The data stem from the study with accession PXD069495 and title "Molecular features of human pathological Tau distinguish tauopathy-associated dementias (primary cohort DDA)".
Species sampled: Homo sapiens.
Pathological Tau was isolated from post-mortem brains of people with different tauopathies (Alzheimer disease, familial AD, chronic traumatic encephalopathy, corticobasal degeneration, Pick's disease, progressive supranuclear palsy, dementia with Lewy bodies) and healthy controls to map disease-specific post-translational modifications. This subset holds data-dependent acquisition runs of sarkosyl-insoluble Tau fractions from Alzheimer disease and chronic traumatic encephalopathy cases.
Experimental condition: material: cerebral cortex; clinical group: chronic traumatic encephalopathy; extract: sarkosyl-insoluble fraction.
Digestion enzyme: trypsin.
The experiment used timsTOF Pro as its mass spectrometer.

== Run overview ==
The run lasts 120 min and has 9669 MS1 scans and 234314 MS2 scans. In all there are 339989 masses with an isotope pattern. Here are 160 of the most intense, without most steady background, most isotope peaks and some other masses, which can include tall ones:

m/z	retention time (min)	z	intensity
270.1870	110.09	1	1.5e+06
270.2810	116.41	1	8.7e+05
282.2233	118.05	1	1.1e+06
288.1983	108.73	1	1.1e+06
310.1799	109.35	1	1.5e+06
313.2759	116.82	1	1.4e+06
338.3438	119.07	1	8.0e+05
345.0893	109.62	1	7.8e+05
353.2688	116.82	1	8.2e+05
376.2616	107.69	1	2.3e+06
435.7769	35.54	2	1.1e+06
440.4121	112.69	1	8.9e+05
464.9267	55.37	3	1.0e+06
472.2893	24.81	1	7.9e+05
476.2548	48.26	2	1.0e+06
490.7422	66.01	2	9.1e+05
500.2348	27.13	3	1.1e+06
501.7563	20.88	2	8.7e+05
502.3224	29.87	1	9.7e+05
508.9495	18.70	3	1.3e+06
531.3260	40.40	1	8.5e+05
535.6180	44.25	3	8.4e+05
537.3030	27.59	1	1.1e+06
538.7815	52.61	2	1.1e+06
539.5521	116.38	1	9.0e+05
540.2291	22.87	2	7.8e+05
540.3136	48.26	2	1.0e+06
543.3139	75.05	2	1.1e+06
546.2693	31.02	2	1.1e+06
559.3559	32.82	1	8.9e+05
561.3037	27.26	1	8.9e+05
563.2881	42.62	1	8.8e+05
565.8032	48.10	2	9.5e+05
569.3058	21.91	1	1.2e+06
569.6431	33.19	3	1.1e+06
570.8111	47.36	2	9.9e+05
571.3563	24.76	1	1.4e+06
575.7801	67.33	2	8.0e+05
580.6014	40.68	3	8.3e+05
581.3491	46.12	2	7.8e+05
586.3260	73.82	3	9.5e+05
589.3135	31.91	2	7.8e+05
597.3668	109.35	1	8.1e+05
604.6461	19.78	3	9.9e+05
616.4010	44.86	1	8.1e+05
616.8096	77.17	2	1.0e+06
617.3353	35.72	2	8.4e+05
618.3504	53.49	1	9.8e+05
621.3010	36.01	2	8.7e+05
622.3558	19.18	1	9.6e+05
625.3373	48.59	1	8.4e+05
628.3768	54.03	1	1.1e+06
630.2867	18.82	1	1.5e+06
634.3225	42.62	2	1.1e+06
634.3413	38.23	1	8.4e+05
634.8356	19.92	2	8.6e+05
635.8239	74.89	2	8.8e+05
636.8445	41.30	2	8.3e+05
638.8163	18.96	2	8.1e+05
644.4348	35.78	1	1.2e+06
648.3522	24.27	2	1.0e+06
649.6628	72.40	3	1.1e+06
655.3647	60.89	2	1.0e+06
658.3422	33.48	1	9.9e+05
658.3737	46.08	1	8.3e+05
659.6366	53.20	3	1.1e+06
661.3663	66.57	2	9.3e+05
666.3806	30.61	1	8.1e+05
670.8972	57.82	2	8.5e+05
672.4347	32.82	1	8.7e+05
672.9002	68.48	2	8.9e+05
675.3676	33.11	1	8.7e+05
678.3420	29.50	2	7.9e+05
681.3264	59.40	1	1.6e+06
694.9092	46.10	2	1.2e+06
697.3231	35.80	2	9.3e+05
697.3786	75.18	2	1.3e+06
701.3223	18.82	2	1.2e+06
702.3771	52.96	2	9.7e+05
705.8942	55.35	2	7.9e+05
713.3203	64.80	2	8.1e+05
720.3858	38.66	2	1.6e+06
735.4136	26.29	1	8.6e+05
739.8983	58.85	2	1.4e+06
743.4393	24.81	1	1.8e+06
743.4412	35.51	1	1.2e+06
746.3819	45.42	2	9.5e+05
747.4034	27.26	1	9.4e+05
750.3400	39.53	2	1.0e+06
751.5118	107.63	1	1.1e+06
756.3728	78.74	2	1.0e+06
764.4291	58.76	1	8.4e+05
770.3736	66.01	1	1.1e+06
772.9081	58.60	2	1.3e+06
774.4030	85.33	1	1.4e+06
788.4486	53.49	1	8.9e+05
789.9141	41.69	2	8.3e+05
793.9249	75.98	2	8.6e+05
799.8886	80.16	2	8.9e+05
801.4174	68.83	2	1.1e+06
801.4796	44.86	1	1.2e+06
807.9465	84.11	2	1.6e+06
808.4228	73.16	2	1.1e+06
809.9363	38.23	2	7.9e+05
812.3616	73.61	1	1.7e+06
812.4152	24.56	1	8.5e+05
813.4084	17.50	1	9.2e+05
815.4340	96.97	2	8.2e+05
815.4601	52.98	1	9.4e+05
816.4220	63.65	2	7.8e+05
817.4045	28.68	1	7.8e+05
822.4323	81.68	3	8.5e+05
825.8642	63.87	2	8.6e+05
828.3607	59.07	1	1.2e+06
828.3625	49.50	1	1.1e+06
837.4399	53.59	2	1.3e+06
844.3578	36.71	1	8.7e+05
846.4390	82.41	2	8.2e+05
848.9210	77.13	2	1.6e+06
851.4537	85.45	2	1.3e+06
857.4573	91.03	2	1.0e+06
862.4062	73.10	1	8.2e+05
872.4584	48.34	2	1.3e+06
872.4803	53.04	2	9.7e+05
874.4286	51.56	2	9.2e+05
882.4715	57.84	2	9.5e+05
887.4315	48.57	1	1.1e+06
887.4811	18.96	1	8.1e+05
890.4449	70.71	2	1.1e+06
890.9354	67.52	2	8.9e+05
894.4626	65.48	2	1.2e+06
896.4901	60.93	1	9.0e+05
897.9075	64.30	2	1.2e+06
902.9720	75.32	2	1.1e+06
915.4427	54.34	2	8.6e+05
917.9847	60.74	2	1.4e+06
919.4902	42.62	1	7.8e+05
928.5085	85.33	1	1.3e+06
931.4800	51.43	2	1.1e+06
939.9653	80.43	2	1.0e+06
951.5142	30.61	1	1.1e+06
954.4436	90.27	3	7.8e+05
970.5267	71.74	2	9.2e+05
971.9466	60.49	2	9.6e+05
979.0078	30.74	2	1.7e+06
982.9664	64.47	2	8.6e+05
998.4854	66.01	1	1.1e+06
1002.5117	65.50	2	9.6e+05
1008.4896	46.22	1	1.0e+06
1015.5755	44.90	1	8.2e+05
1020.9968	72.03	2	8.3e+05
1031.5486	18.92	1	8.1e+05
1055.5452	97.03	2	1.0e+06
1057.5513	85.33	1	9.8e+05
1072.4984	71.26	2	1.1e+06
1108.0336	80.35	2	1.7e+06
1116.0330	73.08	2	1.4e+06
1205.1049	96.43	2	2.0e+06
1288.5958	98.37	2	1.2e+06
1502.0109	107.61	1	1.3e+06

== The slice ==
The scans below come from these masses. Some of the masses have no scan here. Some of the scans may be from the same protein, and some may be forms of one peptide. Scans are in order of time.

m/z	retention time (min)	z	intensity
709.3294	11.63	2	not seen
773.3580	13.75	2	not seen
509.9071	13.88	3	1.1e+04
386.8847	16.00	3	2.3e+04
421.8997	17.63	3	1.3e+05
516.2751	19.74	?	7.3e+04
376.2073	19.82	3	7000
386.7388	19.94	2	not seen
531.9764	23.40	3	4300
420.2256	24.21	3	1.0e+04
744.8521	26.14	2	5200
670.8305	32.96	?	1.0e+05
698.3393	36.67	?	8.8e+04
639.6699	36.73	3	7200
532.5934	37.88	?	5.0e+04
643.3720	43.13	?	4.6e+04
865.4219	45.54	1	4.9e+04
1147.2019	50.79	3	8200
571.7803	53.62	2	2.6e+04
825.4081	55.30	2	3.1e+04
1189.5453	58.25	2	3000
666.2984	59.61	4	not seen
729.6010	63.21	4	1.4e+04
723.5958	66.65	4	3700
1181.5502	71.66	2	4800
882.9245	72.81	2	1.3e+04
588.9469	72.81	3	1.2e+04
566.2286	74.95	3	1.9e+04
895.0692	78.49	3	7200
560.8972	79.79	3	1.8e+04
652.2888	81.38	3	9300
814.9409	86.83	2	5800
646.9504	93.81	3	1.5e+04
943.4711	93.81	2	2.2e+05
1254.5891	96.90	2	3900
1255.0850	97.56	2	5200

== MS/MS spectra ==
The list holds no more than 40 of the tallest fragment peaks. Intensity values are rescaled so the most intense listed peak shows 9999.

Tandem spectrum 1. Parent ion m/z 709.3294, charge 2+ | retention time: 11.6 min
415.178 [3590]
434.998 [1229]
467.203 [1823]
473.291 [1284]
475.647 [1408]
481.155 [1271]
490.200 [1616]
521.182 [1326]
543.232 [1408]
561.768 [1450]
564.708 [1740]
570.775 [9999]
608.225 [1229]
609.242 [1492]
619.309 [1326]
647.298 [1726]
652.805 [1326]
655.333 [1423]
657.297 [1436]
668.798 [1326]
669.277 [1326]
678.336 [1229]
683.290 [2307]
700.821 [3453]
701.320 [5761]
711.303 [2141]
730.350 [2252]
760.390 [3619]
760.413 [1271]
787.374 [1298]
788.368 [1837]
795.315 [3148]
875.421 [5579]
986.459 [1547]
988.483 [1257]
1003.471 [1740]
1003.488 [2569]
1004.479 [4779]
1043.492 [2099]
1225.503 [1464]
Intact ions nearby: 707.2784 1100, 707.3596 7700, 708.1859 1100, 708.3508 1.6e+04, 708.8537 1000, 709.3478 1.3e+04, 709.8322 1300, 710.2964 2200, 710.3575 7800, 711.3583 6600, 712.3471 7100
Proposed peptide: NYHQDSEAAINR (prob. 90%)
Fragment assignments:
* 415.178 = b3
* 473.291 = y4
* 543.232 = b4
* 561.768 = y10-H2O^2
* 570.775 = y10^2
* 700.821 = precursor-NH3^2
* 701.320 = precursor-NH3^2+i
* 760.390 = y7
* 875.421 = y8
* 986.459 = y9-NH3
* 1003.488 = y9
* 1225.503 = b11-H2O

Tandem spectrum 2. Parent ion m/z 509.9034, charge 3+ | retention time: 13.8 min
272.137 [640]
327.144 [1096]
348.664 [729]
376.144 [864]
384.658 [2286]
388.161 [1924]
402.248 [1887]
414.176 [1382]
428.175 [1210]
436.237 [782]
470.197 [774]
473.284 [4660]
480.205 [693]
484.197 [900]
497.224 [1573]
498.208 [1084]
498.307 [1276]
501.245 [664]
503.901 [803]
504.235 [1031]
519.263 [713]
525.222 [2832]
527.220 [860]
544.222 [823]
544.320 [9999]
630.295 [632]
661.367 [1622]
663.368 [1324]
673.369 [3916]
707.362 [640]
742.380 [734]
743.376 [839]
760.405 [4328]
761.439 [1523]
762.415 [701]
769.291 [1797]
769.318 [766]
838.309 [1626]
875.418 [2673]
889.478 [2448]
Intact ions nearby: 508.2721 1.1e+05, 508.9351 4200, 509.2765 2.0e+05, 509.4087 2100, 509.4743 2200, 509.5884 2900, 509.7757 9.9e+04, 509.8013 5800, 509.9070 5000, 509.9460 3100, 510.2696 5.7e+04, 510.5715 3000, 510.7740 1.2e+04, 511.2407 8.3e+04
Proposed peptide: no confident match

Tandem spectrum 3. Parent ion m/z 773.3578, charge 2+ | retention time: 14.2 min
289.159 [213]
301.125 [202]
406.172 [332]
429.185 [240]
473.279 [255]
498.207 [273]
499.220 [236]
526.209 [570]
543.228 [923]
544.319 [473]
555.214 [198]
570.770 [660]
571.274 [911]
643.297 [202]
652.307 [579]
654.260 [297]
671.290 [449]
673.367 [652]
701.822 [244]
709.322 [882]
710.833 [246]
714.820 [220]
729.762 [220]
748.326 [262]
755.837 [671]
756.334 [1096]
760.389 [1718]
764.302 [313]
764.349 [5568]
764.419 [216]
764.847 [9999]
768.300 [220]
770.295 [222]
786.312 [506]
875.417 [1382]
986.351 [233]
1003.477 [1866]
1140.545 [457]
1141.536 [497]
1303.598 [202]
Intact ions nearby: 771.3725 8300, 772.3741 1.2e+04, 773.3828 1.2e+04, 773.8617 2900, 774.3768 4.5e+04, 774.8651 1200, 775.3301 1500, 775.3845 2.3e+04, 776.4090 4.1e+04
Against scan 1, this peptide measures about 128.06 Da heavier. Recurring here: that scan's y4, y7, y8, y9 and y10^2. Moved by the same mass: scan 1's b3 to 543.228 (b4 here), b4 to 671.290 (b5 here).
Proposed peptide: QNYHQDSEAAINR (prob. 99%)
Fragment assignments:
* 289.159 = y2
* 406.172 = b3
* 429.185 = internal YHQ
* 473.279 = y4
* 526.209 = b4-NH3
* 543.228 = b4
* 544.319 = y5
* 570.770 = y10^2
* 571.274 = y10^2+i
* 643.297 = y11-H2O^2
* 652.307 = y11^2
* 654.260 = b5-NH3
* 671.290 = b5
* 673.367 = y6
* 709.322 = y12^2
* 760.389 = y7
* 764.349 = precursor-H2O^2
* 764.847 = precursor-NH3^2
* 768.300 = b6-H2O
* 786.312 = b6
* 875.417 = y8
* 1003.477 = y9
* 1140.545 = y10
* 1303.598 = y11

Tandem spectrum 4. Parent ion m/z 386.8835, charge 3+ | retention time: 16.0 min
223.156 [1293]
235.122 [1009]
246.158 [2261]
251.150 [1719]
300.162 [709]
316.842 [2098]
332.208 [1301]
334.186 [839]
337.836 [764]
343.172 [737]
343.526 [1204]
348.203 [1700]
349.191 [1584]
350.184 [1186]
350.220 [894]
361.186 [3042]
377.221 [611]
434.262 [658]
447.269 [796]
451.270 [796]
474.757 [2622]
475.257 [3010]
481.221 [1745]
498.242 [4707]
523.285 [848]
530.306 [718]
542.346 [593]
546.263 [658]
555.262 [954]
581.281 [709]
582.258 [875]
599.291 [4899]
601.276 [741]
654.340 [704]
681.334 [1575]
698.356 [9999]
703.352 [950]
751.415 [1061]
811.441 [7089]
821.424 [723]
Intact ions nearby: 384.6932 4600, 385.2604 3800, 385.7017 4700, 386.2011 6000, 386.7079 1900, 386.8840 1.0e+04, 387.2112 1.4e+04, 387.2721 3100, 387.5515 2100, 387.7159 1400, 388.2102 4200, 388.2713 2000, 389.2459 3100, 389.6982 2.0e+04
Proposed peptide: IPHLVTHDAR (prob. 99%)
Fragment assignments:
* 223.156 = internal HL-CO
* 235.122 = internal PH
* 246.158 = y2
* 251.150 = internal HL
* 343.172 = y3-H2O
* 348.203 = b3
* 349.191 = y9^3
* 350.220 = internal HLV
* 361.186 = y3
* 447.269 = internal PHLV
* 451.270 = internal HLVT
* 474.757 = y8^2
* 475.257 = y8^2+i
* 481.221 = y4-NH3
* 498.242 = y4
* 523.285 = y9^2
* 542.346 = b5-H2O
* 581.281 = y5-H2O
* 582.258 = y5-NH3
* 599.291 = y5
* 681.334 = y6-NH3
* 698.356 = y6
* 811.441 = y7

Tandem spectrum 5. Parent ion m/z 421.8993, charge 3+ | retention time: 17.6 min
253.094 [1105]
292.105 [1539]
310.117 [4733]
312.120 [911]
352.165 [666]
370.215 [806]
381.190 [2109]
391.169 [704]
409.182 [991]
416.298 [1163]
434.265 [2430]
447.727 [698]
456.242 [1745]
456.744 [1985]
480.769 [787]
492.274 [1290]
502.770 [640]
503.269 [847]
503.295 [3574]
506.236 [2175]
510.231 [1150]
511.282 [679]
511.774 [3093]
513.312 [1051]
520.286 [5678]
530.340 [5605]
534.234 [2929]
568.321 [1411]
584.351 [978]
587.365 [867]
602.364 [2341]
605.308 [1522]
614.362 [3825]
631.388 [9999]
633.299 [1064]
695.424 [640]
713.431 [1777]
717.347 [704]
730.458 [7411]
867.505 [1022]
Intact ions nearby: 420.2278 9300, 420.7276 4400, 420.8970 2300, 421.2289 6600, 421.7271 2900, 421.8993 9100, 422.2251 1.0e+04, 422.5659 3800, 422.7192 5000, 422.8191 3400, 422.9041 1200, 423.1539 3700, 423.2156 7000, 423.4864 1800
Proposed peptide: [-18.0106]-ELGDHVTNLRK (prob. 75%)
Fragment assignments:
* 253.094 = internal DH
* 310.117 = internal GDH
* 409.182 = internal GDHV
* 416.298 = y3
* 434.265 = y7^2
* 506.236 = a5
* 511.282 = y9-H2O^2
* 511.774 = y9-NH3^2
* 513.312 = y4-NH3
* 520.286 = y9^2
* 530.340 = y4
* 534.234 = b5
* 605.308 = a6
* 614.362 = y5-NH3
* 631.388 = y5
* 633.299 = b6
* 713.431 = y6-NH3
* 730.458 = y6

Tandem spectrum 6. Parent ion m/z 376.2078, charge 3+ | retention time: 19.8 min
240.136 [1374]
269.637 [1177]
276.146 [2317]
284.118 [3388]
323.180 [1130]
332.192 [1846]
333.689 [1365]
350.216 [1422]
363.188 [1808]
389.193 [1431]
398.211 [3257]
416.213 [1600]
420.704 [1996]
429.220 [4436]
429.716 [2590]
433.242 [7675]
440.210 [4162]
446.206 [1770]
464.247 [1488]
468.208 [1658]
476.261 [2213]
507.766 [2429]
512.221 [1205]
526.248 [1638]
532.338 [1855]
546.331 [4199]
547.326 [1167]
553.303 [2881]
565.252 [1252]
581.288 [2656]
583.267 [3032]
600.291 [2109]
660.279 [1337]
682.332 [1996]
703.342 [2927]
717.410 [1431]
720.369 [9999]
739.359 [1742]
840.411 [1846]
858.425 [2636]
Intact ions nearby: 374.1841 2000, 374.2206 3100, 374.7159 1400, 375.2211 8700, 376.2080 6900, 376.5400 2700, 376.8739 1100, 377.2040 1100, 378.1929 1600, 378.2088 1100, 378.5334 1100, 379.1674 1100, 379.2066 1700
Proposed peptide: LGVHC[+71.0371]ITGQK (prob. 99%)
Fragment assignments:
* 332.192 = y3
* 398.211 = b7^2
* 416.213 = y4-NH3
* 420.704 = y7-NH3^2
* 429.220 = y7^2
* 433.242 = y4
* 446.206 = internal C[+71.0371]ITG
* 526.248 = internal HC[+71.0371]IT
* 546.331 = y5
* 581.288 = b5
* 703.342 = y6-NH3
* 720.369 = y6
* 840.411 = y7-NH3

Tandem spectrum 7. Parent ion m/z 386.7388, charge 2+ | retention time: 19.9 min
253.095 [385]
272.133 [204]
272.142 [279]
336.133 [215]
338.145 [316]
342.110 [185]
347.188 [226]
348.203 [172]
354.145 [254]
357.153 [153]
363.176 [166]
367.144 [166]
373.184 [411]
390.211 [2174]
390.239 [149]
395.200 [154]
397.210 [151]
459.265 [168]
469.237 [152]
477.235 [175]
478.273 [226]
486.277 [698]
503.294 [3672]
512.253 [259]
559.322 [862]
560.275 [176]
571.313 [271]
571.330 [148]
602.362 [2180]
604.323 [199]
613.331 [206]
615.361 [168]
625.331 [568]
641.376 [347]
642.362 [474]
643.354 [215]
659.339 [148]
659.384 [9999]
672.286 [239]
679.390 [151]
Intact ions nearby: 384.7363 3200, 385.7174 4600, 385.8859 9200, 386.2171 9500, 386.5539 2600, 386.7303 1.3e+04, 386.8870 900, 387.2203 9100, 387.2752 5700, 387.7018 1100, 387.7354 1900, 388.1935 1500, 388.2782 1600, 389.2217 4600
Proposed peptide: IGVITNR (prob. 90%)
Fragment assignments:
* 272.133 = y2-NH3
* 373.184 = y3-NH3
* 390.211 = y3
* 503.294 = y4
* 602.362 = y5
* 641.376 = y6-H2O
* 642.362 = y6-NH3
* 659.384 = y6

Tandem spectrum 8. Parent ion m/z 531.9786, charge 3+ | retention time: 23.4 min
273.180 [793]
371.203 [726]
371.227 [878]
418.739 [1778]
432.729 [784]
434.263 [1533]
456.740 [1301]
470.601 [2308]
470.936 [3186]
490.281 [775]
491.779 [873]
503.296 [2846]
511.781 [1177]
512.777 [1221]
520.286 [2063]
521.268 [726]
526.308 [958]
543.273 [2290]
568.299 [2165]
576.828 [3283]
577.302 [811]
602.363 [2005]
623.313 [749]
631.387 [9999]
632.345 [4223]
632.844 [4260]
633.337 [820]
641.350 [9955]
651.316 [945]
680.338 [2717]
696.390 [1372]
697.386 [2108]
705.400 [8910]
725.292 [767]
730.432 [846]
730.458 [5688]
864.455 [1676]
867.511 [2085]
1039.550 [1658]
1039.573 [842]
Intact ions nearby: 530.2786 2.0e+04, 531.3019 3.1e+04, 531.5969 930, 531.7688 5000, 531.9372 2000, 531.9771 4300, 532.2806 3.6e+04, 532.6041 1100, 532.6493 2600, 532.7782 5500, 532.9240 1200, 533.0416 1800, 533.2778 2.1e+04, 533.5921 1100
Proposed peptide: AIKELGDHVTNLRK (prob. 99%)
Fragment assignments:
* 371.227 = internal IKE
* 432.729 = b8^2
* 434.263 = y7^2
* 470.601 = y12^3
* 470.936 = y12^3+i
* 491.779 = y8^2
* 511.781 = y9-NH3^2
* 520.286 = y9^2
* 526.308 = precursor-NH3^3
* 576.828 = y10^2
* 631.387 = y5
* 632.345 = y11-H2O^2
* 632.844 = y11-NH3^2
* 641.350 = y11^2
* 696.390 = y12-H2O^2
* 705.400 = y12^2
* 730.458 = y6
* 864.455 = b8
* 867.511 = y7
* 1039.573 = y9

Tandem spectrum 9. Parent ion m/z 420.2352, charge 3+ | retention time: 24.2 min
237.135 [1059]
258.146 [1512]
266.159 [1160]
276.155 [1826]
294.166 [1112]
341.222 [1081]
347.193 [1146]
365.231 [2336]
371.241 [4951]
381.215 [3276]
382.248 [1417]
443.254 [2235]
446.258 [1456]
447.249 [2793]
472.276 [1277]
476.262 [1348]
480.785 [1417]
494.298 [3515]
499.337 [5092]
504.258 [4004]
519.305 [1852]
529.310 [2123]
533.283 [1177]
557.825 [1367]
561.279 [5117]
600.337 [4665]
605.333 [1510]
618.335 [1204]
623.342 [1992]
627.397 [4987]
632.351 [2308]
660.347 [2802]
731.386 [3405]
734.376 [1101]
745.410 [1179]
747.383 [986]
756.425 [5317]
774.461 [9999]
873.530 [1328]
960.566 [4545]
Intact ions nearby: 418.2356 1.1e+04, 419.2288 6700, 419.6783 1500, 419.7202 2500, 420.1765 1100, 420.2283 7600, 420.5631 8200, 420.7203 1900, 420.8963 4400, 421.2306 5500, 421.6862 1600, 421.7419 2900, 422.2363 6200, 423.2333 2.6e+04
Proposed peptide: SGGPSVFQKPVR (prob. 99%)
Fragment assignments:
* 371.241 = y3
* 472.276 = y8-NH3^2
* 480.785 = y8^2
* 499.337 = y4
* 529.310 = y9^2
* 557.825 = y10^2
* 627.397 = y5
* 774.461 = y6
* 873.530 = y7
* 960.566 = y8

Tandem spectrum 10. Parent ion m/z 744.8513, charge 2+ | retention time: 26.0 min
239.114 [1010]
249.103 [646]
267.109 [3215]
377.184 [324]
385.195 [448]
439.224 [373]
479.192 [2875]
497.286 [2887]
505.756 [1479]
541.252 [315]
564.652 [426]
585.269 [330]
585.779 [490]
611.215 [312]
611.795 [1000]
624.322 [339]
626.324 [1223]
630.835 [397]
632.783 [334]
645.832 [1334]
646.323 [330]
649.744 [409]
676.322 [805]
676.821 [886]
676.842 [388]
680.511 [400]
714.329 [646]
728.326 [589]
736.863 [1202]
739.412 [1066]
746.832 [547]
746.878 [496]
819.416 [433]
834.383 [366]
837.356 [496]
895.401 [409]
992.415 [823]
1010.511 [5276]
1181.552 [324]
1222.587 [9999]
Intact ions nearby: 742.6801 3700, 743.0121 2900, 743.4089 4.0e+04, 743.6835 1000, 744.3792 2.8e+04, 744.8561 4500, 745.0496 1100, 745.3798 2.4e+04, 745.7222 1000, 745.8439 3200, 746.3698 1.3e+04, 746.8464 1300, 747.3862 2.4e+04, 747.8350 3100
Proposed peptide: HEPDPC[+71.0371]LEPAPGR (prob. 99%)
Fragment assignments:
* 239.114 = a2
* 267.109 = b2
* 479.192 = b4
* 497.286 = y5
* 505.756 = y9^2
* 611.795 = y11^2
* 626.324 = y6
* 676.322 = y12^2
* 676.821 = y12^2+i
* 739.412 = y7
* 992.415 = b8
* 1010.511 = y9
* 1222.587 = y11

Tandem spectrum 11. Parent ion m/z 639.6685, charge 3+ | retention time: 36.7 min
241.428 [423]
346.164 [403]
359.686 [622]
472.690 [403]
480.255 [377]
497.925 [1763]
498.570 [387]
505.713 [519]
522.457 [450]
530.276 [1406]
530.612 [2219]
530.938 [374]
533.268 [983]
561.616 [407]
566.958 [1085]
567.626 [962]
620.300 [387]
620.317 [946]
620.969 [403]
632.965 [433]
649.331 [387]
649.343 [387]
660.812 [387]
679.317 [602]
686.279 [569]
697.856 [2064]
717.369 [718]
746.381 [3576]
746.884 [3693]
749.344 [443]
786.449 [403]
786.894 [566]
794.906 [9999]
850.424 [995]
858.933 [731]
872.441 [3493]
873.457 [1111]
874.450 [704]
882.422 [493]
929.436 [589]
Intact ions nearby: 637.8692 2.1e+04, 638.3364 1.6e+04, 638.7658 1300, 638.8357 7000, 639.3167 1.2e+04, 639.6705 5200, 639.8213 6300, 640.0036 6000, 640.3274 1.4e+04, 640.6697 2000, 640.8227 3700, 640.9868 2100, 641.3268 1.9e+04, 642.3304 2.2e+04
Proposed peptide: SLQPPPGRPDPELSSSPR (prob. 90%)
Fragment assignments:
* 530.276 = y15^3
* 530.612 = y15^3+i
* 533.268 = y5
* 620.317 = internal PPGRPD
* 649.331 = y12^2
* 697.856 = y13^2
* 746.381 = y14^2
* 746.884 = y14^2+i
* 794.906 = y15^2
* 850.424 = y16-NH3^2
* 858.933 = y16^2
* 872.441 = y8

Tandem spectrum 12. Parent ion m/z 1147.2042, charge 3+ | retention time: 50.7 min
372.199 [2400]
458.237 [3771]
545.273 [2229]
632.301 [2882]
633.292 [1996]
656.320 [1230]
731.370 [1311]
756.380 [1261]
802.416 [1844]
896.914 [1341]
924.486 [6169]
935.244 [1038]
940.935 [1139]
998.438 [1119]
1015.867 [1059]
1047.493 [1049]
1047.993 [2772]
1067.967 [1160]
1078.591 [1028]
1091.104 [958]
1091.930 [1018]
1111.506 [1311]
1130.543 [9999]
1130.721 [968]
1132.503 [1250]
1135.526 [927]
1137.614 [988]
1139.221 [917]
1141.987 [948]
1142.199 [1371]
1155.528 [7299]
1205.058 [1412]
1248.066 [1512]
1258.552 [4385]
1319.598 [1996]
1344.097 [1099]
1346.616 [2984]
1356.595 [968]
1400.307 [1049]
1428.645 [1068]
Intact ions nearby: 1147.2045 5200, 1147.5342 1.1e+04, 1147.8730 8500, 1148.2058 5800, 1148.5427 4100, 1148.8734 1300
Proposed peptide: SAGRPDAVGLPGPGGSEDTASDVSEPSGSAVSSPGER (prob. 90%)
Fragment assignments:
* 372.199 = b4
* 458.237 = y4
* 545.273 = y5
* 632.301 = y6
* 731.370 = y7
* 802.416 = y8
* 924.486 = b10
* 1047.493 = b23^2
* 1130.543 = y12
* 1155.528 = b25^2
* 1258.552 = y27^2
* 1319.598 = b29^2
* 1346.616 = y14

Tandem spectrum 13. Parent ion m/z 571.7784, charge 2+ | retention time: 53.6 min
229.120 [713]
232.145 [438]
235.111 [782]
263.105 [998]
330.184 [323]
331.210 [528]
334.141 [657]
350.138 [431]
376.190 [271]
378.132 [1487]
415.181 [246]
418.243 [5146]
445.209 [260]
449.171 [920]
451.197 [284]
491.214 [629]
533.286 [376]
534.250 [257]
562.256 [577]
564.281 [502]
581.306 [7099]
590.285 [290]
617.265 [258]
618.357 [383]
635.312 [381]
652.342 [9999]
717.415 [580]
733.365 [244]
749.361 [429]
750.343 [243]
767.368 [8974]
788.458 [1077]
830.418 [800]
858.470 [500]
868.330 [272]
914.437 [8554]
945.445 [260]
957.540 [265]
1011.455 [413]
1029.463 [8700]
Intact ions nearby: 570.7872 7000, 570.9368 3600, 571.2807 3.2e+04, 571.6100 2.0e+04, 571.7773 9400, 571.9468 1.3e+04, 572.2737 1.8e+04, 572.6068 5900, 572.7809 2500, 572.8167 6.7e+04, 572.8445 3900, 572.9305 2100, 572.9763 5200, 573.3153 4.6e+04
Proposed peptide: IDFDAYSVGR (prob. 99%)
Fragment assignments:
* 229.120 = b2
* 263.105 = internal DF
* 331.210 = y3
* 334.141 = internal FDA
* 350.138 = internal DAY
* 376.190 = b3
* 378.132 = internal DFD
* 418.243 = y4
* 449.171 = internal DFDA
* 491.214 = b4
* 562.256 = b5
* 564.281 = y5-NH3
* 581.306 = y5
* 635.312 = y6-NH3
* 652.342 = y6
* 749.361 = y7-H2O
* 750.343 = y7-NH3
* 767.368 = y7
* 914.437 = y8
* 1011.455 = y9-H2O
* 1029.463 = y9

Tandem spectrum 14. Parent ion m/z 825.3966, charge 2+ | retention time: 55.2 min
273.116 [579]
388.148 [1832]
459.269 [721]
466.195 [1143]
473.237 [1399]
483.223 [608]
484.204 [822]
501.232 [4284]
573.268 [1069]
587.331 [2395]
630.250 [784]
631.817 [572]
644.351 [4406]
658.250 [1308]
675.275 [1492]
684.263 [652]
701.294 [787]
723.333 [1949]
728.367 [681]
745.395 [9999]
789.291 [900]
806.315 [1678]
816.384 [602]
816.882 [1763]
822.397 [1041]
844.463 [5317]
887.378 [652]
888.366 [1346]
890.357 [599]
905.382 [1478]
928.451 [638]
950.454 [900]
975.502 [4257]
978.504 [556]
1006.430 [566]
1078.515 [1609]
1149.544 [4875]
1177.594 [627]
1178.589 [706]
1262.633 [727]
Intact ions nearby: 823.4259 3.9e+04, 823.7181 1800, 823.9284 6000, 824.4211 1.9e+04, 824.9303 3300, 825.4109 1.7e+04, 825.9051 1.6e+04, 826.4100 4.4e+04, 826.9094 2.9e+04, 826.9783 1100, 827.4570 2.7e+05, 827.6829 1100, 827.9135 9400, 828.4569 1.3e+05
Proposed peptide: DTGNLC[+71.0371]MVTGGANLGR (prob. 99%)
Fragment assignments:
* 388.148 = b4
* 459.269 = y4
* 473.237 = a5
* 483.223 = b5-H2O
* 484.204 = b5-NH3
* 501.232 = b5
* 587.331 = y6
* 631.817 = y12^2
* 644.351 = y7
* 658.250 = b6-NH3
* 675.275 = b6
* 728.367 = y8-NH3
* 745.395 = y8
* 789.291 = b7-NH3
* 806.315 = b7
* 816.384 = precursor-H2O^2
* 816.882 = precursor-NH3^2
* 844.463 = y9
* 887.378 = b8-H2O
* 888.366 = b8-NH3
* 905.382 = b8
* 975.502 = y10
* 1006.430 = b9
* 1149.544 = y11
* 1262.633 = y12

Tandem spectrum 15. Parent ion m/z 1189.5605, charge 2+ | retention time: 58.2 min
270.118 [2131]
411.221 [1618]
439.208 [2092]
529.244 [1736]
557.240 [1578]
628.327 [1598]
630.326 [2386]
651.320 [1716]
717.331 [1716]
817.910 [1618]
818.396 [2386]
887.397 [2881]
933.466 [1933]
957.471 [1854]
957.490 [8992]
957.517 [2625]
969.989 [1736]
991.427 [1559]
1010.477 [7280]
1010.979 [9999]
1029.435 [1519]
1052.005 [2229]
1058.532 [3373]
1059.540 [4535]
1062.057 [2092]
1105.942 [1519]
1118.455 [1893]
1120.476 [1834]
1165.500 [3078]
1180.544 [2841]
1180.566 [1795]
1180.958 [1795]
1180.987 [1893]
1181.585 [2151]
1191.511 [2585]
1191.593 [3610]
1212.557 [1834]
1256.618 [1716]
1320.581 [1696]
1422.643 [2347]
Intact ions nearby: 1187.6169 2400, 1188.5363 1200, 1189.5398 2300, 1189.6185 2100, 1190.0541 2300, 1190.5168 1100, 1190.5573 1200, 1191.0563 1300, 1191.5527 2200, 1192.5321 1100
Proposed peptide: MQVPTAEEM[+15.9949]SSLTPESSPELAK (prob. 60%)
Fragment assignments:
* 411.221 = internal PELA
* 957.490 = y9
* 1010.477 = y19^2
* 1010.979 = y19^2+i
* 1058.532 = y10
* 1120.476 = b10
* 1180.544 = precursor-H2O^2
* 1320.581 = b12

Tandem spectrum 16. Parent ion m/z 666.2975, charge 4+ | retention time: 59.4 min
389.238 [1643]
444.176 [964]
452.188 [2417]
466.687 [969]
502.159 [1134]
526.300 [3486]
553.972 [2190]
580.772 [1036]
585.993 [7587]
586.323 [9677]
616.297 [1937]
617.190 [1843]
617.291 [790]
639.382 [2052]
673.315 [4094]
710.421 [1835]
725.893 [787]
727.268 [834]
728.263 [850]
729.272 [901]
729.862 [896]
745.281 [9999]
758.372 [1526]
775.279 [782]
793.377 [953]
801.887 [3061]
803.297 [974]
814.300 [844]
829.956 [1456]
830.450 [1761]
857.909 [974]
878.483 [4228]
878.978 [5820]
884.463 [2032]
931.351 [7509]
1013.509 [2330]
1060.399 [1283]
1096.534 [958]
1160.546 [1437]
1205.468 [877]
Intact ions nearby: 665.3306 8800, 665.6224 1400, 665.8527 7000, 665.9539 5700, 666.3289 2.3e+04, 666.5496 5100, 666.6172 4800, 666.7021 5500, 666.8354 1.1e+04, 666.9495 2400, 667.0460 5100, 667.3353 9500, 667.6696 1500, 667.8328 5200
Proposed peptide: KPDC[+71.0371]DDWESGLNAM[+15.9949]EC[+71.0371]ALHLEK (prob. 99%)
Fragment assignments:
* 389.238 = y3
* 502.159 = internal PDC[+71.0371]D
* 526.300 = y4
* 580.772 = y9^2
* 616.297 = y10^2
* 617.190 = internal PDC[+71.0371]DD
* 639.382 = y5
* 673.315 = y11^2
* 710.421 = y6
* 727.268 = b6-H2O
* 728.263 = b6-NH3
* 729.862 = y12^2
* 745.281 = b6
* 758.372 = y13^2
* 793.377 = y14-NH3^2
* 801.887 = y14^2
* 857.909 = y15-NH3^2
* 884.463 = y7
* 931.351 = b7
* 1013.509 = y8
* 1060.399 = b8
* 1160.546 = y9

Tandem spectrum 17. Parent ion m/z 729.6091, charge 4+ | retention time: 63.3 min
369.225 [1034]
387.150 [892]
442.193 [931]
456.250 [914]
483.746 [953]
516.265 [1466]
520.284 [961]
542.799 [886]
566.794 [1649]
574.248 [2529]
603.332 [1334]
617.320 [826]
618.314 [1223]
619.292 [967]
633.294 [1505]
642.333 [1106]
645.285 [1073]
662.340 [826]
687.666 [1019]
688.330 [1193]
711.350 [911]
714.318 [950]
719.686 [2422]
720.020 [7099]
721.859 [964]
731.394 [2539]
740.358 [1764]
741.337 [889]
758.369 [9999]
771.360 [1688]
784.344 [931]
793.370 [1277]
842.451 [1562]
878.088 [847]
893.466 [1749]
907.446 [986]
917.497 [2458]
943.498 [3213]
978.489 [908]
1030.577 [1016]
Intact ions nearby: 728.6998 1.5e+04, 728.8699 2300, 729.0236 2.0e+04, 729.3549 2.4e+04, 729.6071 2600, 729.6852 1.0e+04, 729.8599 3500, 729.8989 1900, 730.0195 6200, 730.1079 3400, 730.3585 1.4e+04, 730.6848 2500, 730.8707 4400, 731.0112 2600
Proposed peptide: LATDKNDPHLC[+71.0371]DFIETHYLN[+0.9840]EQVK (prob. 60%); LATDKNDPHLC[+71.0371]DFIETHYLNEQ[+0.9840]VK (prob. 15%)
Fragment assignments for the first candidate:
* 516.265 = y8^2
* 566.794 = y9^2
* 618.314 = y5
* 687.666 = y16^3
* 720.020 = y17^3
* 731.394 = y6
* 740.358 = b7-H2O
* 741.337 = b7-NH3
* 758.369 = b7
* 771.360 = b13^2
* 784.344 = internal PHLC[+71.0371]DF

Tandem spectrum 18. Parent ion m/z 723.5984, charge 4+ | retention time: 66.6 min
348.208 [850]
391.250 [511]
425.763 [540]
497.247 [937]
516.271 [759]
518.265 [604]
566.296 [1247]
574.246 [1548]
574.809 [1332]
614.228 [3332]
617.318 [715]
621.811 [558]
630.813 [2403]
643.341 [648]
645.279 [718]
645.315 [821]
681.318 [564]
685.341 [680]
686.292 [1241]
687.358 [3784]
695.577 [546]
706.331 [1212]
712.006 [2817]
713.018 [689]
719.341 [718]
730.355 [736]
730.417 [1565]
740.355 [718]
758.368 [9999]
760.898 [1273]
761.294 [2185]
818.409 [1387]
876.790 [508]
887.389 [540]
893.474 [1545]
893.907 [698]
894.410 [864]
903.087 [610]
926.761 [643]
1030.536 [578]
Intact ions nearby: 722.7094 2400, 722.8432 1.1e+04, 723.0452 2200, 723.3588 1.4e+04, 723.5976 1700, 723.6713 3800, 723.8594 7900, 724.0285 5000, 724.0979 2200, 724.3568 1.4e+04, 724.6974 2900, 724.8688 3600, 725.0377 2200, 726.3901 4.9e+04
Proposed peptide: LATDKNDPHLC[+47.9847]DFIETHYLNEQVK (prob. 90%)
Fragment assignments:
* 566.296 = y9^2
* 614.228 = internal PHLC[+47.9847]D
* 617.318 = y5
* 621.811 = y10-H2O^2
* 630.813 = y10^2
* 643.341 = b6
* 686.292 = b12^2
* 687.358 = y11^2
* 712.006 = y17^3
* 719.341 = precursor-NH3^4
* 730.417 = y6
* 740.355 = b7-H2O
* 758.368 = b7
* 760.898 = y12^2
* 761.294 = internal PHLC[+47.9847]DF
* 818.409 = y13^2
* 893.474 = y7
* 893.907 = y14^2
* 894.410 = y14^2+i
* 903.087 = y22^3
* 926.761 = y23^3
* 1030.536 = y8

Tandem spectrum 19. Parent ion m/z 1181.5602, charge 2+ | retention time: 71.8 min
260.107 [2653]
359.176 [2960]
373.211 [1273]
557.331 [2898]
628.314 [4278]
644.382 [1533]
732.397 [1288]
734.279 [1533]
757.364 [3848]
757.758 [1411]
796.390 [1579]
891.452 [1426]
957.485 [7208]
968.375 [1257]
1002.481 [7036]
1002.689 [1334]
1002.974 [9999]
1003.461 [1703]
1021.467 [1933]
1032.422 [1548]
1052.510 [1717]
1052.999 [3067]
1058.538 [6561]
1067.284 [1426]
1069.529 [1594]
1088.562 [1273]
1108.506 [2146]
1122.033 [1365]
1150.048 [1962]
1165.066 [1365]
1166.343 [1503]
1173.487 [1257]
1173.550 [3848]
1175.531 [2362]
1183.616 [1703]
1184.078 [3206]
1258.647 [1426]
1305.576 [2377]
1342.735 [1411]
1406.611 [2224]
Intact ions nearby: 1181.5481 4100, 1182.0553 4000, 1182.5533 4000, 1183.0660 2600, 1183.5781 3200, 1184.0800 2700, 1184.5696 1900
Proposed peptide: MQVPTAEEMSSLTPESSPELAK (prob. 90%)
Fragment assignments:
* 260.107 = b2
* 359.176 = b3
* 557.331 = y5
* 628.314 = b6
* 757.364 = b7
* 957.485 = y9
* 1002.481 = y19^2
* 1002.974 = y19^2+i
* 1058.538 = y10
* 1173.487 = b11-H2O
* 1258.647 = y12

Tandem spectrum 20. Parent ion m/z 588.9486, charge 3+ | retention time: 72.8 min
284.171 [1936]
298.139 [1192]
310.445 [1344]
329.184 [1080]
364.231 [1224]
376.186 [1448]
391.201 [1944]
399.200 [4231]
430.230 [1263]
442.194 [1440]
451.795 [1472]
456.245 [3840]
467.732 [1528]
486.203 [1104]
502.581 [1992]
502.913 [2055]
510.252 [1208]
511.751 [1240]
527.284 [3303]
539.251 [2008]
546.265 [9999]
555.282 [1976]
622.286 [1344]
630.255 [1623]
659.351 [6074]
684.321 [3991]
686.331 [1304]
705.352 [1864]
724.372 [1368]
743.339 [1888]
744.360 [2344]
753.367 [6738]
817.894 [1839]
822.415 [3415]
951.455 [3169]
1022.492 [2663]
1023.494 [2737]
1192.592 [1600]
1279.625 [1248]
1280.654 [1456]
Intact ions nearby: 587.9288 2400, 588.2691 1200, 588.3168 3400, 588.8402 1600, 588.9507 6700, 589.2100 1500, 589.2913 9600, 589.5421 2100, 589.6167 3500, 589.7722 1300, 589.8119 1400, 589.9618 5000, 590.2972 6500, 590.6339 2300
Proposed peptide: MGAPESGLAEYLFDKH (prob. 99%)
Fragment assignments:
* 284.171 = y2
* 298.139 = internal APE
* 329.184 = internal SGLA
* 376.186 = internal LFD
* 399.200 = y3
* 486.203 = b5
* 502.581 = y13^3
* 502.913 = y13^3+i
* 511.751 = y8^2
* 539.251 = internal YLFD
* 546.265 = y4
* 630.255 = b7
* 659.351 = y5
* 743.339 = b8
* 744.360 = y13-H2O^2
* 753.367 = y13^2
* 822.415 = y6
* 951.455 = y7
* 1022.492 = y8
* 1023.494 = y8+i
* 1192.592 = y10
* 1279.625 = y11

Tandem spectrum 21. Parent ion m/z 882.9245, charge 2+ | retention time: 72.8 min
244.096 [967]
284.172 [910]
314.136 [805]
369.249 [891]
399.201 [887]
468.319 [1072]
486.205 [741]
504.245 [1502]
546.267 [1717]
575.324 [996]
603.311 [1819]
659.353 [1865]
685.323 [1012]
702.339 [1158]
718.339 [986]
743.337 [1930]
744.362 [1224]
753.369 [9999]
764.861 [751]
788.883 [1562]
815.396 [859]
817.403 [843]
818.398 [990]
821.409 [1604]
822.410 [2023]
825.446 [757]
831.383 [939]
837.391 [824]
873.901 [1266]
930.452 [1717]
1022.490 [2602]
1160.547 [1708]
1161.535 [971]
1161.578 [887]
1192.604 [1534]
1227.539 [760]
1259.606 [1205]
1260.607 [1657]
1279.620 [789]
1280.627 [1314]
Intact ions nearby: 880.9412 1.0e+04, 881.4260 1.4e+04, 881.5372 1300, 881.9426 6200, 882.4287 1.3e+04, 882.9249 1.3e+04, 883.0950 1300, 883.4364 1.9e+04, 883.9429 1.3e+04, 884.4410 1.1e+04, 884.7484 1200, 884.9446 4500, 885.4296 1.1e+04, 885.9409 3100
The same neutral mass as scan 20, in a different charge state and at about the same time. The peaks in common include scan 20's y3, y4, y5, y6, y8, y10, y11 and y13^2.
Proposed peptide: MGAPESGLAEYLFDKH (prob. 99%)
Fragment assignments:
* 284.172 = y2
* 314.136 = internal PES
* 399.201 = y3
* 486.205 = b5
* 546.267 = y4
* 659.353 = y5
* 743.337 = b8
* 744.362 = y13-H2O^2
* 753.369 = y13^2
* 788.883 = y14^2
* 817.403 = y15^2
* 822.410 = y6
* 873.901 = precursor-H2O^2
* 1022.490 = y8
* 1192.604 = y10
* 1279.620 = y11

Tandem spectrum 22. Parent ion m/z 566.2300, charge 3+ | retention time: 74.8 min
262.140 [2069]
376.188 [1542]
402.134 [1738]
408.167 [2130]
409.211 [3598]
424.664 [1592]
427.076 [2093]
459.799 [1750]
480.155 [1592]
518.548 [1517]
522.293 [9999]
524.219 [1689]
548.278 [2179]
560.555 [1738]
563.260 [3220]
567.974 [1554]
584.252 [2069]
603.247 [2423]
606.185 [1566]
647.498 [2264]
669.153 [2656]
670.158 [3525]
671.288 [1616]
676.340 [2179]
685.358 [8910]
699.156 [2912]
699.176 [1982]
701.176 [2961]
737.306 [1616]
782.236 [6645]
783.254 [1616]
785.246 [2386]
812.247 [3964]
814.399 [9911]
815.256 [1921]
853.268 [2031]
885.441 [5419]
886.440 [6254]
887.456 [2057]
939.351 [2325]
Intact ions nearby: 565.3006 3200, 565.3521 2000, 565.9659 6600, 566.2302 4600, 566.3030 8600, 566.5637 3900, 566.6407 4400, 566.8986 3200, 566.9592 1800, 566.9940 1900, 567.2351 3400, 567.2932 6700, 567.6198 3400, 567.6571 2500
Proposed peptide: M[+15.9949]GAPESGLAEYLFDK with an iron(III) ion in place of three protons (+52.911 Da); the site is not settled (prob. 75%); MGAP[+15.9949]ESGLAEYLFDK with an iron(III) ion in place of three protons (+52.911 Da) (unlocalised) (prob. 15%)
Fragment assignments for the first candidate:
* 262.140 = y2
* 376.188 = internal LFD
* 409.211 = y3
* 522.293 = y4
* 560.555 = precursor-NH3^3
* 685.358 = y5
* 699.156 = b7
* 812.247 = b8
* 814.399 = y6
* 885.441 = y7

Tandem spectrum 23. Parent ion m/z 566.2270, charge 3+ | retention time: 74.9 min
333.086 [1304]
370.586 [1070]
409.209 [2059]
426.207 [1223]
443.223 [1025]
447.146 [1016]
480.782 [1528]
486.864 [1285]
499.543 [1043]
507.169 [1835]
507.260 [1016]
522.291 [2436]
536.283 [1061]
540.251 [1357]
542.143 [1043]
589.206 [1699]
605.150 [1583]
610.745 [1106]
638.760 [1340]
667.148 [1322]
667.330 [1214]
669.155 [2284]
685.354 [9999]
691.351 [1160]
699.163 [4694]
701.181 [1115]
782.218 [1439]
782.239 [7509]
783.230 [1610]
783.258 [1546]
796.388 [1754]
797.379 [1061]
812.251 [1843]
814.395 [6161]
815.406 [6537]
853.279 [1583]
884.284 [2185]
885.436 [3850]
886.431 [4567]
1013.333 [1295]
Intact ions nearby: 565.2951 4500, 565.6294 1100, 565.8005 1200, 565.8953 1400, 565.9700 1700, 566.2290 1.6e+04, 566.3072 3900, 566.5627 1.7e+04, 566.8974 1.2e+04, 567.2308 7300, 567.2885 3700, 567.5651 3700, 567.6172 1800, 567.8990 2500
Proposed peptide: M[+15.9949]GAPESGLAEYLFDK plus an iron(III) ion in place of three protons (+52.911 Da), site not determined (prob. 35%); MGAP[+15.9949]ESGLAEYLFDK with an iron(III) ion in place of three protons (+52.911 Da) (unlocalised) (prob. 5%)
Fragment assignments for the first candidate:
* 409.209 = y3
* 443.223 = y7^2
* 522.291 = y4
* 685.354 = y5
* 699.163 = b7
* 796.388 = y6-H2O
* 797.379 = y6-NH3
* 812.251 = b8
* 814.395 = y6
* 885.436 = y7

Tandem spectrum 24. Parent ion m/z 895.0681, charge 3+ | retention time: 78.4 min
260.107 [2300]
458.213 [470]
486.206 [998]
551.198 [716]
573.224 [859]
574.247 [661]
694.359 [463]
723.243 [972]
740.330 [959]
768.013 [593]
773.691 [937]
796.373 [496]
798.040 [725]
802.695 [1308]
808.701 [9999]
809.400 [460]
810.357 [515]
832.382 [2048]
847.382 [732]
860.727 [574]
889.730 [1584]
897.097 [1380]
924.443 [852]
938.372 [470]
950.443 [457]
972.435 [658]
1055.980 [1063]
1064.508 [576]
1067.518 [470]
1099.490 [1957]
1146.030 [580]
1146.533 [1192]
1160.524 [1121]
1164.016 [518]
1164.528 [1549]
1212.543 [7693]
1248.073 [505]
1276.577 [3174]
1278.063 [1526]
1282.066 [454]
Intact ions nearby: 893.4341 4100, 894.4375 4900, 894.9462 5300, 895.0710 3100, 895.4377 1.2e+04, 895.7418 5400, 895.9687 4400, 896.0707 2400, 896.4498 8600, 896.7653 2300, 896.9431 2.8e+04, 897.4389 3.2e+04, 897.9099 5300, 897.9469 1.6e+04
Compared with scan 21, the neutral mass is about 918.35 Da heavier. The peaks in common include that scan's b5. Moved by the same mass, divided by the ion's charge: scan 21's y13^2 to 1212.543 (y22^2 here), y14^2 to 1248.073 (y23^2 here), y15^2 to 1276.577 (y24^2 here).
Proposed peptide: MGAPESGLAEYLFDKHTLGDSDNES (prob. 90%)
Fragment assignments:
* 260.107 = b3
* 486.206 = b5
* 551.198 = y5
* 573.224 = b6
* 723.243 = y7
* 796.373 = b9-H2O
* 808.701 = y22^3
* 832.382 = y23^3
* 924.443 = b17^2
* 1055.980 = y19^2
* 1099.490 = y20^2
* 1164.016 = y21^2
* 1212.543 = y22^2
* 1248.073 = y23^2
* 1276.577 = y24^2

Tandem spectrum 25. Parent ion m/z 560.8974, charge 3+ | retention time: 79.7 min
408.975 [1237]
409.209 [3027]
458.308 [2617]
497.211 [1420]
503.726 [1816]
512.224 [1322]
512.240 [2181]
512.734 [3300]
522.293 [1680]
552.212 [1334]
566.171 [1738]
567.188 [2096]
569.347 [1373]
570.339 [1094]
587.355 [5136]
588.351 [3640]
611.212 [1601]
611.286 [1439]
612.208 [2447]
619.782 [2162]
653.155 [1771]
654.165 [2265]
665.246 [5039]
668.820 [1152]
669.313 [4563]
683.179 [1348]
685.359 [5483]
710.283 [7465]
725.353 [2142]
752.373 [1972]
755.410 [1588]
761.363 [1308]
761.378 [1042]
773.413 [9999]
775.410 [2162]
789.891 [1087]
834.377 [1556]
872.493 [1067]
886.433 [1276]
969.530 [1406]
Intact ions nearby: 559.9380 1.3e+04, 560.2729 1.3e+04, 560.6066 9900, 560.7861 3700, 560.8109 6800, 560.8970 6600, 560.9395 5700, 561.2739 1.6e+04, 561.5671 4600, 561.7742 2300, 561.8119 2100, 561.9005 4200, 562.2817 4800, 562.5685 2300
Proposed peptide: MGAPESGLAEYLFDK with an iron(III) ion in place of three protons (+52.911 Da); the site is not settled (prob. 40%)
Fragment assignments:
* 409.209 = y3
* 522.293 = y4
* 683.179 = b7
* 685.359 = y5

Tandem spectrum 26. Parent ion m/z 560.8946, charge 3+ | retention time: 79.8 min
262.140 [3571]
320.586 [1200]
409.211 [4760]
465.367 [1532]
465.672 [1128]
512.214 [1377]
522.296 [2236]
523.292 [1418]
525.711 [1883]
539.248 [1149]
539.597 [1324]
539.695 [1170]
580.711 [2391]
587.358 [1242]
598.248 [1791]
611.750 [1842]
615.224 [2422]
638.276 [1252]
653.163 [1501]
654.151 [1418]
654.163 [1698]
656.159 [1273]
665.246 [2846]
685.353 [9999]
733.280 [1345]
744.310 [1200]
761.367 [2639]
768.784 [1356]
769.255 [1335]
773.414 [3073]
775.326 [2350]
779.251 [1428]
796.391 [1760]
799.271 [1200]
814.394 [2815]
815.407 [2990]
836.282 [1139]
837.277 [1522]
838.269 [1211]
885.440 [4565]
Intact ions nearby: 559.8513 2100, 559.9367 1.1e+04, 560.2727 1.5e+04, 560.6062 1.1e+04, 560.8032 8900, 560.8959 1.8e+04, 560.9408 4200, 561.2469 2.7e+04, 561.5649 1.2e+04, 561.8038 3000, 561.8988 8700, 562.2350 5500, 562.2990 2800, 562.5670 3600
Proposed peptide: MGAPESGLAEYLFDK plus an iron(III) ion in place of three protons (+52.911 Da), site not determined (prob. 90%)
Fragment assignments:
* 262.140 = y2
* 409.211 = y3
* 522.296 = y4
* 539.248 = internal YLFD
* 685.353 = y5
* 775.326 = y14^2
* 796.391 = y6-H2O
* 814.394 = y6
* 885.440 = y7

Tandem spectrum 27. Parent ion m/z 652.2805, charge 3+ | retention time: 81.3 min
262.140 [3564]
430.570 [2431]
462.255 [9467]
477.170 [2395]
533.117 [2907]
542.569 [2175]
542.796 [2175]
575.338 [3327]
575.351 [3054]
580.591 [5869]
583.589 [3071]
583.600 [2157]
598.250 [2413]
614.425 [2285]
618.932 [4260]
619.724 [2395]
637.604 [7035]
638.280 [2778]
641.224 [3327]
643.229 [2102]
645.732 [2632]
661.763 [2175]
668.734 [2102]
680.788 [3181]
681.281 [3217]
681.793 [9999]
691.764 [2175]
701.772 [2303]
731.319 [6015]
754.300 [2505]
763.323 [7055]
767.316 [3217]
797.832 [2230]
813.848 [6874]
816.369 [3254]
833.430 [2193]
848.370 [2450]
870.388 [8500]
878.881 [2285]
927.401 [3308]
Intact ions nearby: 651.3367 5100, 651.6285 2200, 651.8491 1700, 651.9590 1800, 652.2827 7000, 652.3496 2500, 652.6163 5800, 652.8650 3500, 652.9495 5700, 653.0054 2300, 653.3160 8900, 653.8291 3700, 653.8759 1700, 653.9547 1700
Proposed peptide: TDITYPAGFM[+15.9949]DVISIDK, carrying an iron(III) ion in place of three protons (+52.911 Da) at an undetermined site (prob. 40%)
Fragment assignments:
* 262.140 = y2
* 462.255 = y4
* 575.338 = y5
* 681.281 = y12^2
* 754.300 = y13-NH3^2
* 927.401 = y16^2

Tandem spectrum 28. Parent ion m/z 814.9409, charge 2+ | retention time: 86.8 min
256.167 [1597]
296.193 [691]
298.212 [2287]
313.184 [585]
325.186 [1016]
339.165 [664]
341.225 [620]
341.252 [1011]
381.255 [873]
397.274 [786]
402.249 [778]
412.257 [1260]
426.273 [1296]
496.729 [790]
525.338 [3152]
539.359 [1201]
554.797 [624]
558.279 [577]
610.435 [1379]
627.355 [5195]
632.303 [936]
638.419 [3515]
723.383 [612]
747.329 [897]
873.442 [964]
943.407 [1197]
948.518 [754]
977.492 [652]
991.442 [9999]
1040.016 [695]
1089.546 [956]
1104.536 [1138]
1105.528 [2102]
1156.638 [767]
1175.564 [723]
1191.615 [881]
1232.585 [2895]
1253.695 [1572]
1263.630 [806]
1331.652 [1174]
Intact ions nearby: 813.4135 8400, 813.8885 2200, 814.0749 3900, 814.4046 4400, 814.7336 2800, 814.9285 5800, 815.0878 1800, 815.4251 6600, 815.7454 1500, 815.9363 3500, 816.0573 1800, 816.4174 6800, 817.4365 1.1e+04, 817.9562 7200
Proposed peptide: ALLVGALPFDDDNLR (prob. 99%)
Fragment assignments:
* 298.212 = b3
* 397.274 = b4
* 402.249 = y3
* 525.338 = b6
* 632.303 = y5
* 638.419 = b7
* 747.329 = y6
* 991.442 = y8
* 1104.536 = y9
* 1175.564 = y10
* 1232.585 = y11
* 1331.652 = y12

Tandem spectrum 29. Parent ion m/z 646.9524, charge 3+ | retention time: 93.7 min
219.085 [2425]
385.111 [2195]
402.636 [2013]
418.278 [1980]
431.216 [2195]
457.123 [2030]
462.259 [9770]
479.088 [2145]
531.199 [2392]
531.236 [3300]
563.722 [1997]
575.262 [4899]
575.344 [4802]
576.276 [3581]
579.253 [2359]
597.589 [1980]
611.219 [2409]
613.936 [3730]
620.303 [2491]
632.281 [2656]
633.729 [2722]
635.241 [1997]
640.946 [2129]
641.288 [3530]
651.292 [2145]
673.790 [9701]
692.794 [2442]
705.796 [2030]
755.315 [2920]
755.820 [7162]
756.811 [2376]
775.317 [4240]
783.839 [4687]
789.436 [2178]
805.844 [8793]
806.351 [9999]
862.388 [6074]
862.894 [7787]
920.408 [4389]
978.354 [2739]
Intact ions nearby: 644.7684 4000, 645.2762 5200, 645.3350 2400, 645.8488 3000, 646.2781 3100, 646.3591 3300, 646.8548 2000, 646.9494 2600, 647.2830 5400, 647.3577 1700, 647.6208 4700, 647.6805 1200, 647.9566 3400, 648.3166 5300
Proposed peptide: TDITYPAGFMDVISIDK plus an iron(III) ion in place of three protons (+52.911 Da), site not determined (prob. 40%)
Fragment assignments:
* 431.216 = b4
* 462.259 = y4
* 575.344 = y5
* 576.276 = b5-H2O
* 640.946 = precursor-H2O^3

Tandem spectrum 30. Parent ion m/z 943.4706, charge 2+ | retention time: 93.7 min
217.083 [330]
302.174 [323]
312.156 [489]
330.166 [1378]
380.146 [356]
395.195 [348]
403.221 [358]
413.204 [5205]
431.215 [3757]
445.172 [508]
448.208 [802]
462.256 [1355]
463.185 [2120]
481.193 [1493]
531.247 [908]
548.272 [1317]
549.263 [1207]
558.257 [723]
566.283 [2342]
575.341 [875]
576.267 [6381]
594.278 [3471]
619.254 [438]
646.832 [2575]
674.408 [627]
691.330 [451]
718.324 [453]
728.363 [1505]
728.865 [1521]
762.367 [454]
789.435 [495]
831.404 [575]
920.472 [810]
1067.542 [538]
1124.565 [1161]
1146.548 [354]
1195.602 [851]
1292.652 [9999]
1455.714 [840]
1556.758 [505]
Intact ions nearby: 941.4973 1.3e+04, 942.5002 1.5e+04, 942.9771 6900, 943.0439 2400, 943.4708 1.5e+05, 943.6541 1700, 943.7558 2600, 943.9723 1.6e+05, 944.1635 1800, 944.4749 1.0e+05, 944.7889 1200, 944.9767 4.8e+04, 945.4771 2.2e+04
Proposed peptide: TDITYPAGFMDVISIDK (prob. 99%)
Fragment assignments:
* 217.083 = b2
* 302.174 = a3
* 312.156 = b3-H2O
* 330.166 = b3
* 403.221 = a4
* 413.204 = b4-H2O
* 431.215 = b4
* 462.256 = y4
* 566.283 = a5
* 575.341 = y5
* 576.267 = b5-H2O
* 594.278 = b5
* 619.254 = internal PAGFMD
* 646.832 = y12^2
* 674.408 = y6
* 691.330 = b6
* 728.363 = y13^2
* 728.865 = y13^2+i
* 762.367 = b7
* 789.435 = y7
* 920.472 = y8
* 1067.542 = y9
* 1124.565 = y10
* 1195.602 = y11
* 1292.652 = y12
* 1455.714 = y13
* 1556.758 = y14

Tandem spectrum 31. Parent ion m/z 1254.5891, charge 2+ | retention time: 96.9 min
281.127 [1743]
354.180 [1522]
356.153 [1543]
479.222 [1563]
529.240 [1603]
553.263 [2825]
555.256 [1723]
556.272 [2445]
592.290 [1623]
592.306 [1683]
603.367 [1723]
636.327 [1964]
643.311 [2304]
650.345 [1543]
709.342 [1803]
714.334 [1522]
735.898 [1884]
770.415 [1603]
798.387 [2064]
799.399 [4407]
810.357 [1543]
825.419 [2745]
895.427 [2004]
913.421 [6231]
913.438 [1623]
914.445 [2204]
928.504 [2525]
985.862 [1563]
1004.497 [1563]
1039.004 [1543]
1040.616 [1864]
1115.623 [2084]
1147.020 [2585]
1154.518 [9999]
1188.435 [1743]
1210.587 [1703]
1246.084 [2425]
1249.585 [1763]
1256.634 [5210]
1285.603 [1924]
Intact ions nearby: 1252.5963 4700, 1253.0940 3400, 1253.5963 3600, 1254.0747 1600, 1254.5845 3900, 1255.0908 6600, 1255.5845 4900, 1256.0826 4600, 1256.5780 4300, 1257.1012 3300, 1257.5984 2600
Proposed peptide: SLPSNGELDPDVLESMASLGC[+71.0371]FR (prob. 60%)
Fragment assignments:
* 356.153 = internal PSNG
* 553.263 = y4
* 556.272 = b6
* 798.387 = b8
* 895.427 = b9-H2O
* 913.421 = b9
* 1154.518 = y21^2
* 1246.084 = precursor-NH3^2

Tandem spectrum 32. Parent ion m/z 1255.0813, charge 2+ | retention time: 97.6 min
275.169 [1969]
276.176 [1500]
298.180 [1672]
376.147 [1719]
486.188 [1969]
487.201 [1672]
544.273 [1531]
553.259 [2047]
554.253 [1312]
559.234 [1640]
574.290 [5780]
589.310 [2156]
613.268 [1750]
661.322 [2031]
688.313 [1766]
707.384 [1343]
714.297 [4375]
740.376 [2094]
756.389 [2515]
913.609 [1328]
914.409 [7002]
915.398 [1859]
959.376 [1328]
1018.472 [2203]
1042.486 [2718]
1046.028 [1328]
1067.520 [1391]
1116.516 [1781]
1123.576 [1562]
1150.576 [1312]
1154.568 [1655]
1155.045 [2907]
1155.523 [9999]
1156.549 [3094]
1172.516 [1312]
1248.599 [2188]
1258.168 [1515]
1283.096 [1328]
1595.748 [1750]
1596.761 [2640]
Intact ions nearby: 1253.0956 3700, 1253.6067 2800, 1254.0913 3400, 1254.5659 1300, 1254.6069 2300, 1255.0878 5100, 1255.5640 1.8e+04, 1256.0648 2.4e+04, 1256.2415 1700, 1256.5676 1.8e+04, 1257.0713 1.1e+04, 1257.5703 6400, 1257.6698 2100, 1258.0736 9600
Proposed peptide: SLPSN[+0.9840]GELDPDVLESMASLGC[+71.0371]FR (prob. 25%)
Fragment assignments:
* 298.180 = b3
* 553.259 = y4
* 914.409 = b9
* 1042.486 = y9
* 1155.045 = y21^2
* 1595.748 = y14
* 1596.761 = y14+i

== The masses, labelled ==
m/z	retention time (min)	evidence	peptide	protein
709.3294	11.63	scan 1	NYHQDSEAAINR	FTH1
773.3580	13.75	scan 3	QNYHQDSEAAINR	FTH1
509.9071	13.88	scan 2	unknown	-
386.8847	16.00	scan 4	IPHLVTHDAR	RPS4X (or a close relative)
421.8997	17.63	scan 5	[-18.0106]-ELGDHVTNLRK (uncertain)	FTH1, if the peptide is right
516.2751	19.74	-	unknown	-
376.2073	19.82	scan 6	LGVHC[+71.0371]ITGQK	BRSK1
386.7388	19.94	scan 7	IGVITNR	RPS4X
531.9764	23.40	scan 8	AIKELGDHVTNLRK	FTH1
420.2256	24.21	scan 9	SGGPSVFQKPVR	BRSK1
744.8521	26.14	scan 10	HEPDPC[+71.0371]LEPAPGR	BRSK1
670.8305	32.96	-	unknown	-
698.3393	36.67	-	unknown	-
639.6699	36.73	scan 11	SLQPPPGRPDPELSSSPR	BRSK1
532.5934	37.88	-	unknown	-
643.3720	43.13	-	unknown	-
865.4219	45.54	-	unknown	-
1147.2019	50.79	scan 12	SAGRPDAVGLPGPGGSEDTASDVSEPSGSAVSSPGER	CRMP1
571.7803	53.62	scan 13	IDFDAYSVGR	CRMP1
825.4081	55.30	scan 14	DTGNLC[+71.0371]MVTGGANLGR	RPS4X
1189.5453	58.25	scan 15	MQVPTAEEM[+15.9949]SSLTPESSPELAK (uncertain)	BRSK1, if the peptide is right
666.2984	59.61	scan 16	KPDC[+71.0371]DDWESGLNAM[+15.9949]EC[+71.0371]ALHLEK	FTH1
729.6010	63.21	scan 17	LATDKNDPHLC[+71.0371]DFIETHYLN[+0.9840]EQVK (uncertain)	FTH1, if the peptide is right
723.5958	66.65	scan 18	LATDKNDPHLC[+47.9847]DFIETHYLNEQVK	FTH1
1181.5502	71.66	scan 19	MQVPTAEEMSSLTPESSPELAK	BRSK1
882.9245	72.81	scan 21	MGAPESGLAEYLFDKH	FTH1
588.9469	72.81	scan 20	MGAPESGLAEYLFDKH	FTH1
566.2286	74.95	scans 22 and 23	M[+15.9949]GAPESGLAEYLFDK, carrying an iron(III) ion in place of three protons (+52.911 Da) at an undetermined site (site uncertain)	FTH1
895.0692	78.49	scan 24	MGAPESGLAEYLFDKHTLGDSDNES	FTH1
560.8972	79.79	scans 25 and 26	MGAPESGLAEYLFDK with an iron(III) ion in place of three protons (+52.911 Da); the site is not settled	FTH1
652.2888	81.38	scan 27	TDITYPAGFM[+15.9949]DVISIDK + an iron(III) ion in place of three protons (+52.911 Da) (site open) (only a guess)	RPS4X, if the peptide is right
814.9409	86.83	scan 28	ALLVGALPFDDDNLR	BRSK1 (or a close relative)
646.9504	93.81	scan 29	TDITYPAGFMDVISIDK and an iron(III) ion in place of three protons (+52.911 Da), position not fixed by the fragments (only a guess)	RPS4X, if the peptide is right
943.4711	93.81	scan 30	TDITYPAGFMDVISIDK	RPS4X
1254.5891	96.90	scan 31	SLPSNGELDPDVLESMASLGC[+71.0371]FR (uncertain)	BRSK1, if the peptide is right
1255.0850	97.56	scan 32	SLPSN[+0.9840]GELDPDVLESMASLGC[+71.0371]FR (only a guess)	BRSK1, if the peptide is right

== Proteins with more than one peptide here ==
- Scans 1, 3, 8, 16, 18, 20, 21, 22, 24 and 26: 8 peptides of Ferritin heavy chain (FTH1, P02794). These scans cover residues 11-23, 88-109 and 121-183 of its 183 residues. Scans 5, 17, 23 and 25 may belong here too.
- Scans 4, 7, 14 and 30: 4 peptides of Small ribosomal subunit protein eS4, X isoform (RPS4X, P62701). These scans cover residues 78-94, 136-145 and 176-198 of its 263 residues. 1 of the peptides could also come from a close relative. Scans 27 and 29 may belong here too.
- Scans 6, 9, 10, 11, 19 and 28: 6 peptides of Serine/threonine-protein kinase BRSK1 (BRSK1, Q8TDC3). These scans cover residues 50-59, 223-237, 290-302, 571-592, 651-662 and 743-760 of its 778 residues. 1 of the peptides could also come from a close relative. Scans 15, 31 and 32 may belong here too.
- Scans 12 and 13: 2 peptides of Isoform LCRMP-1 of Dihydropyrimidinase-related protein 1 (CRMP1, Q14194-2). These scans cover residues 48-57 and 66-102 of its 686 residues.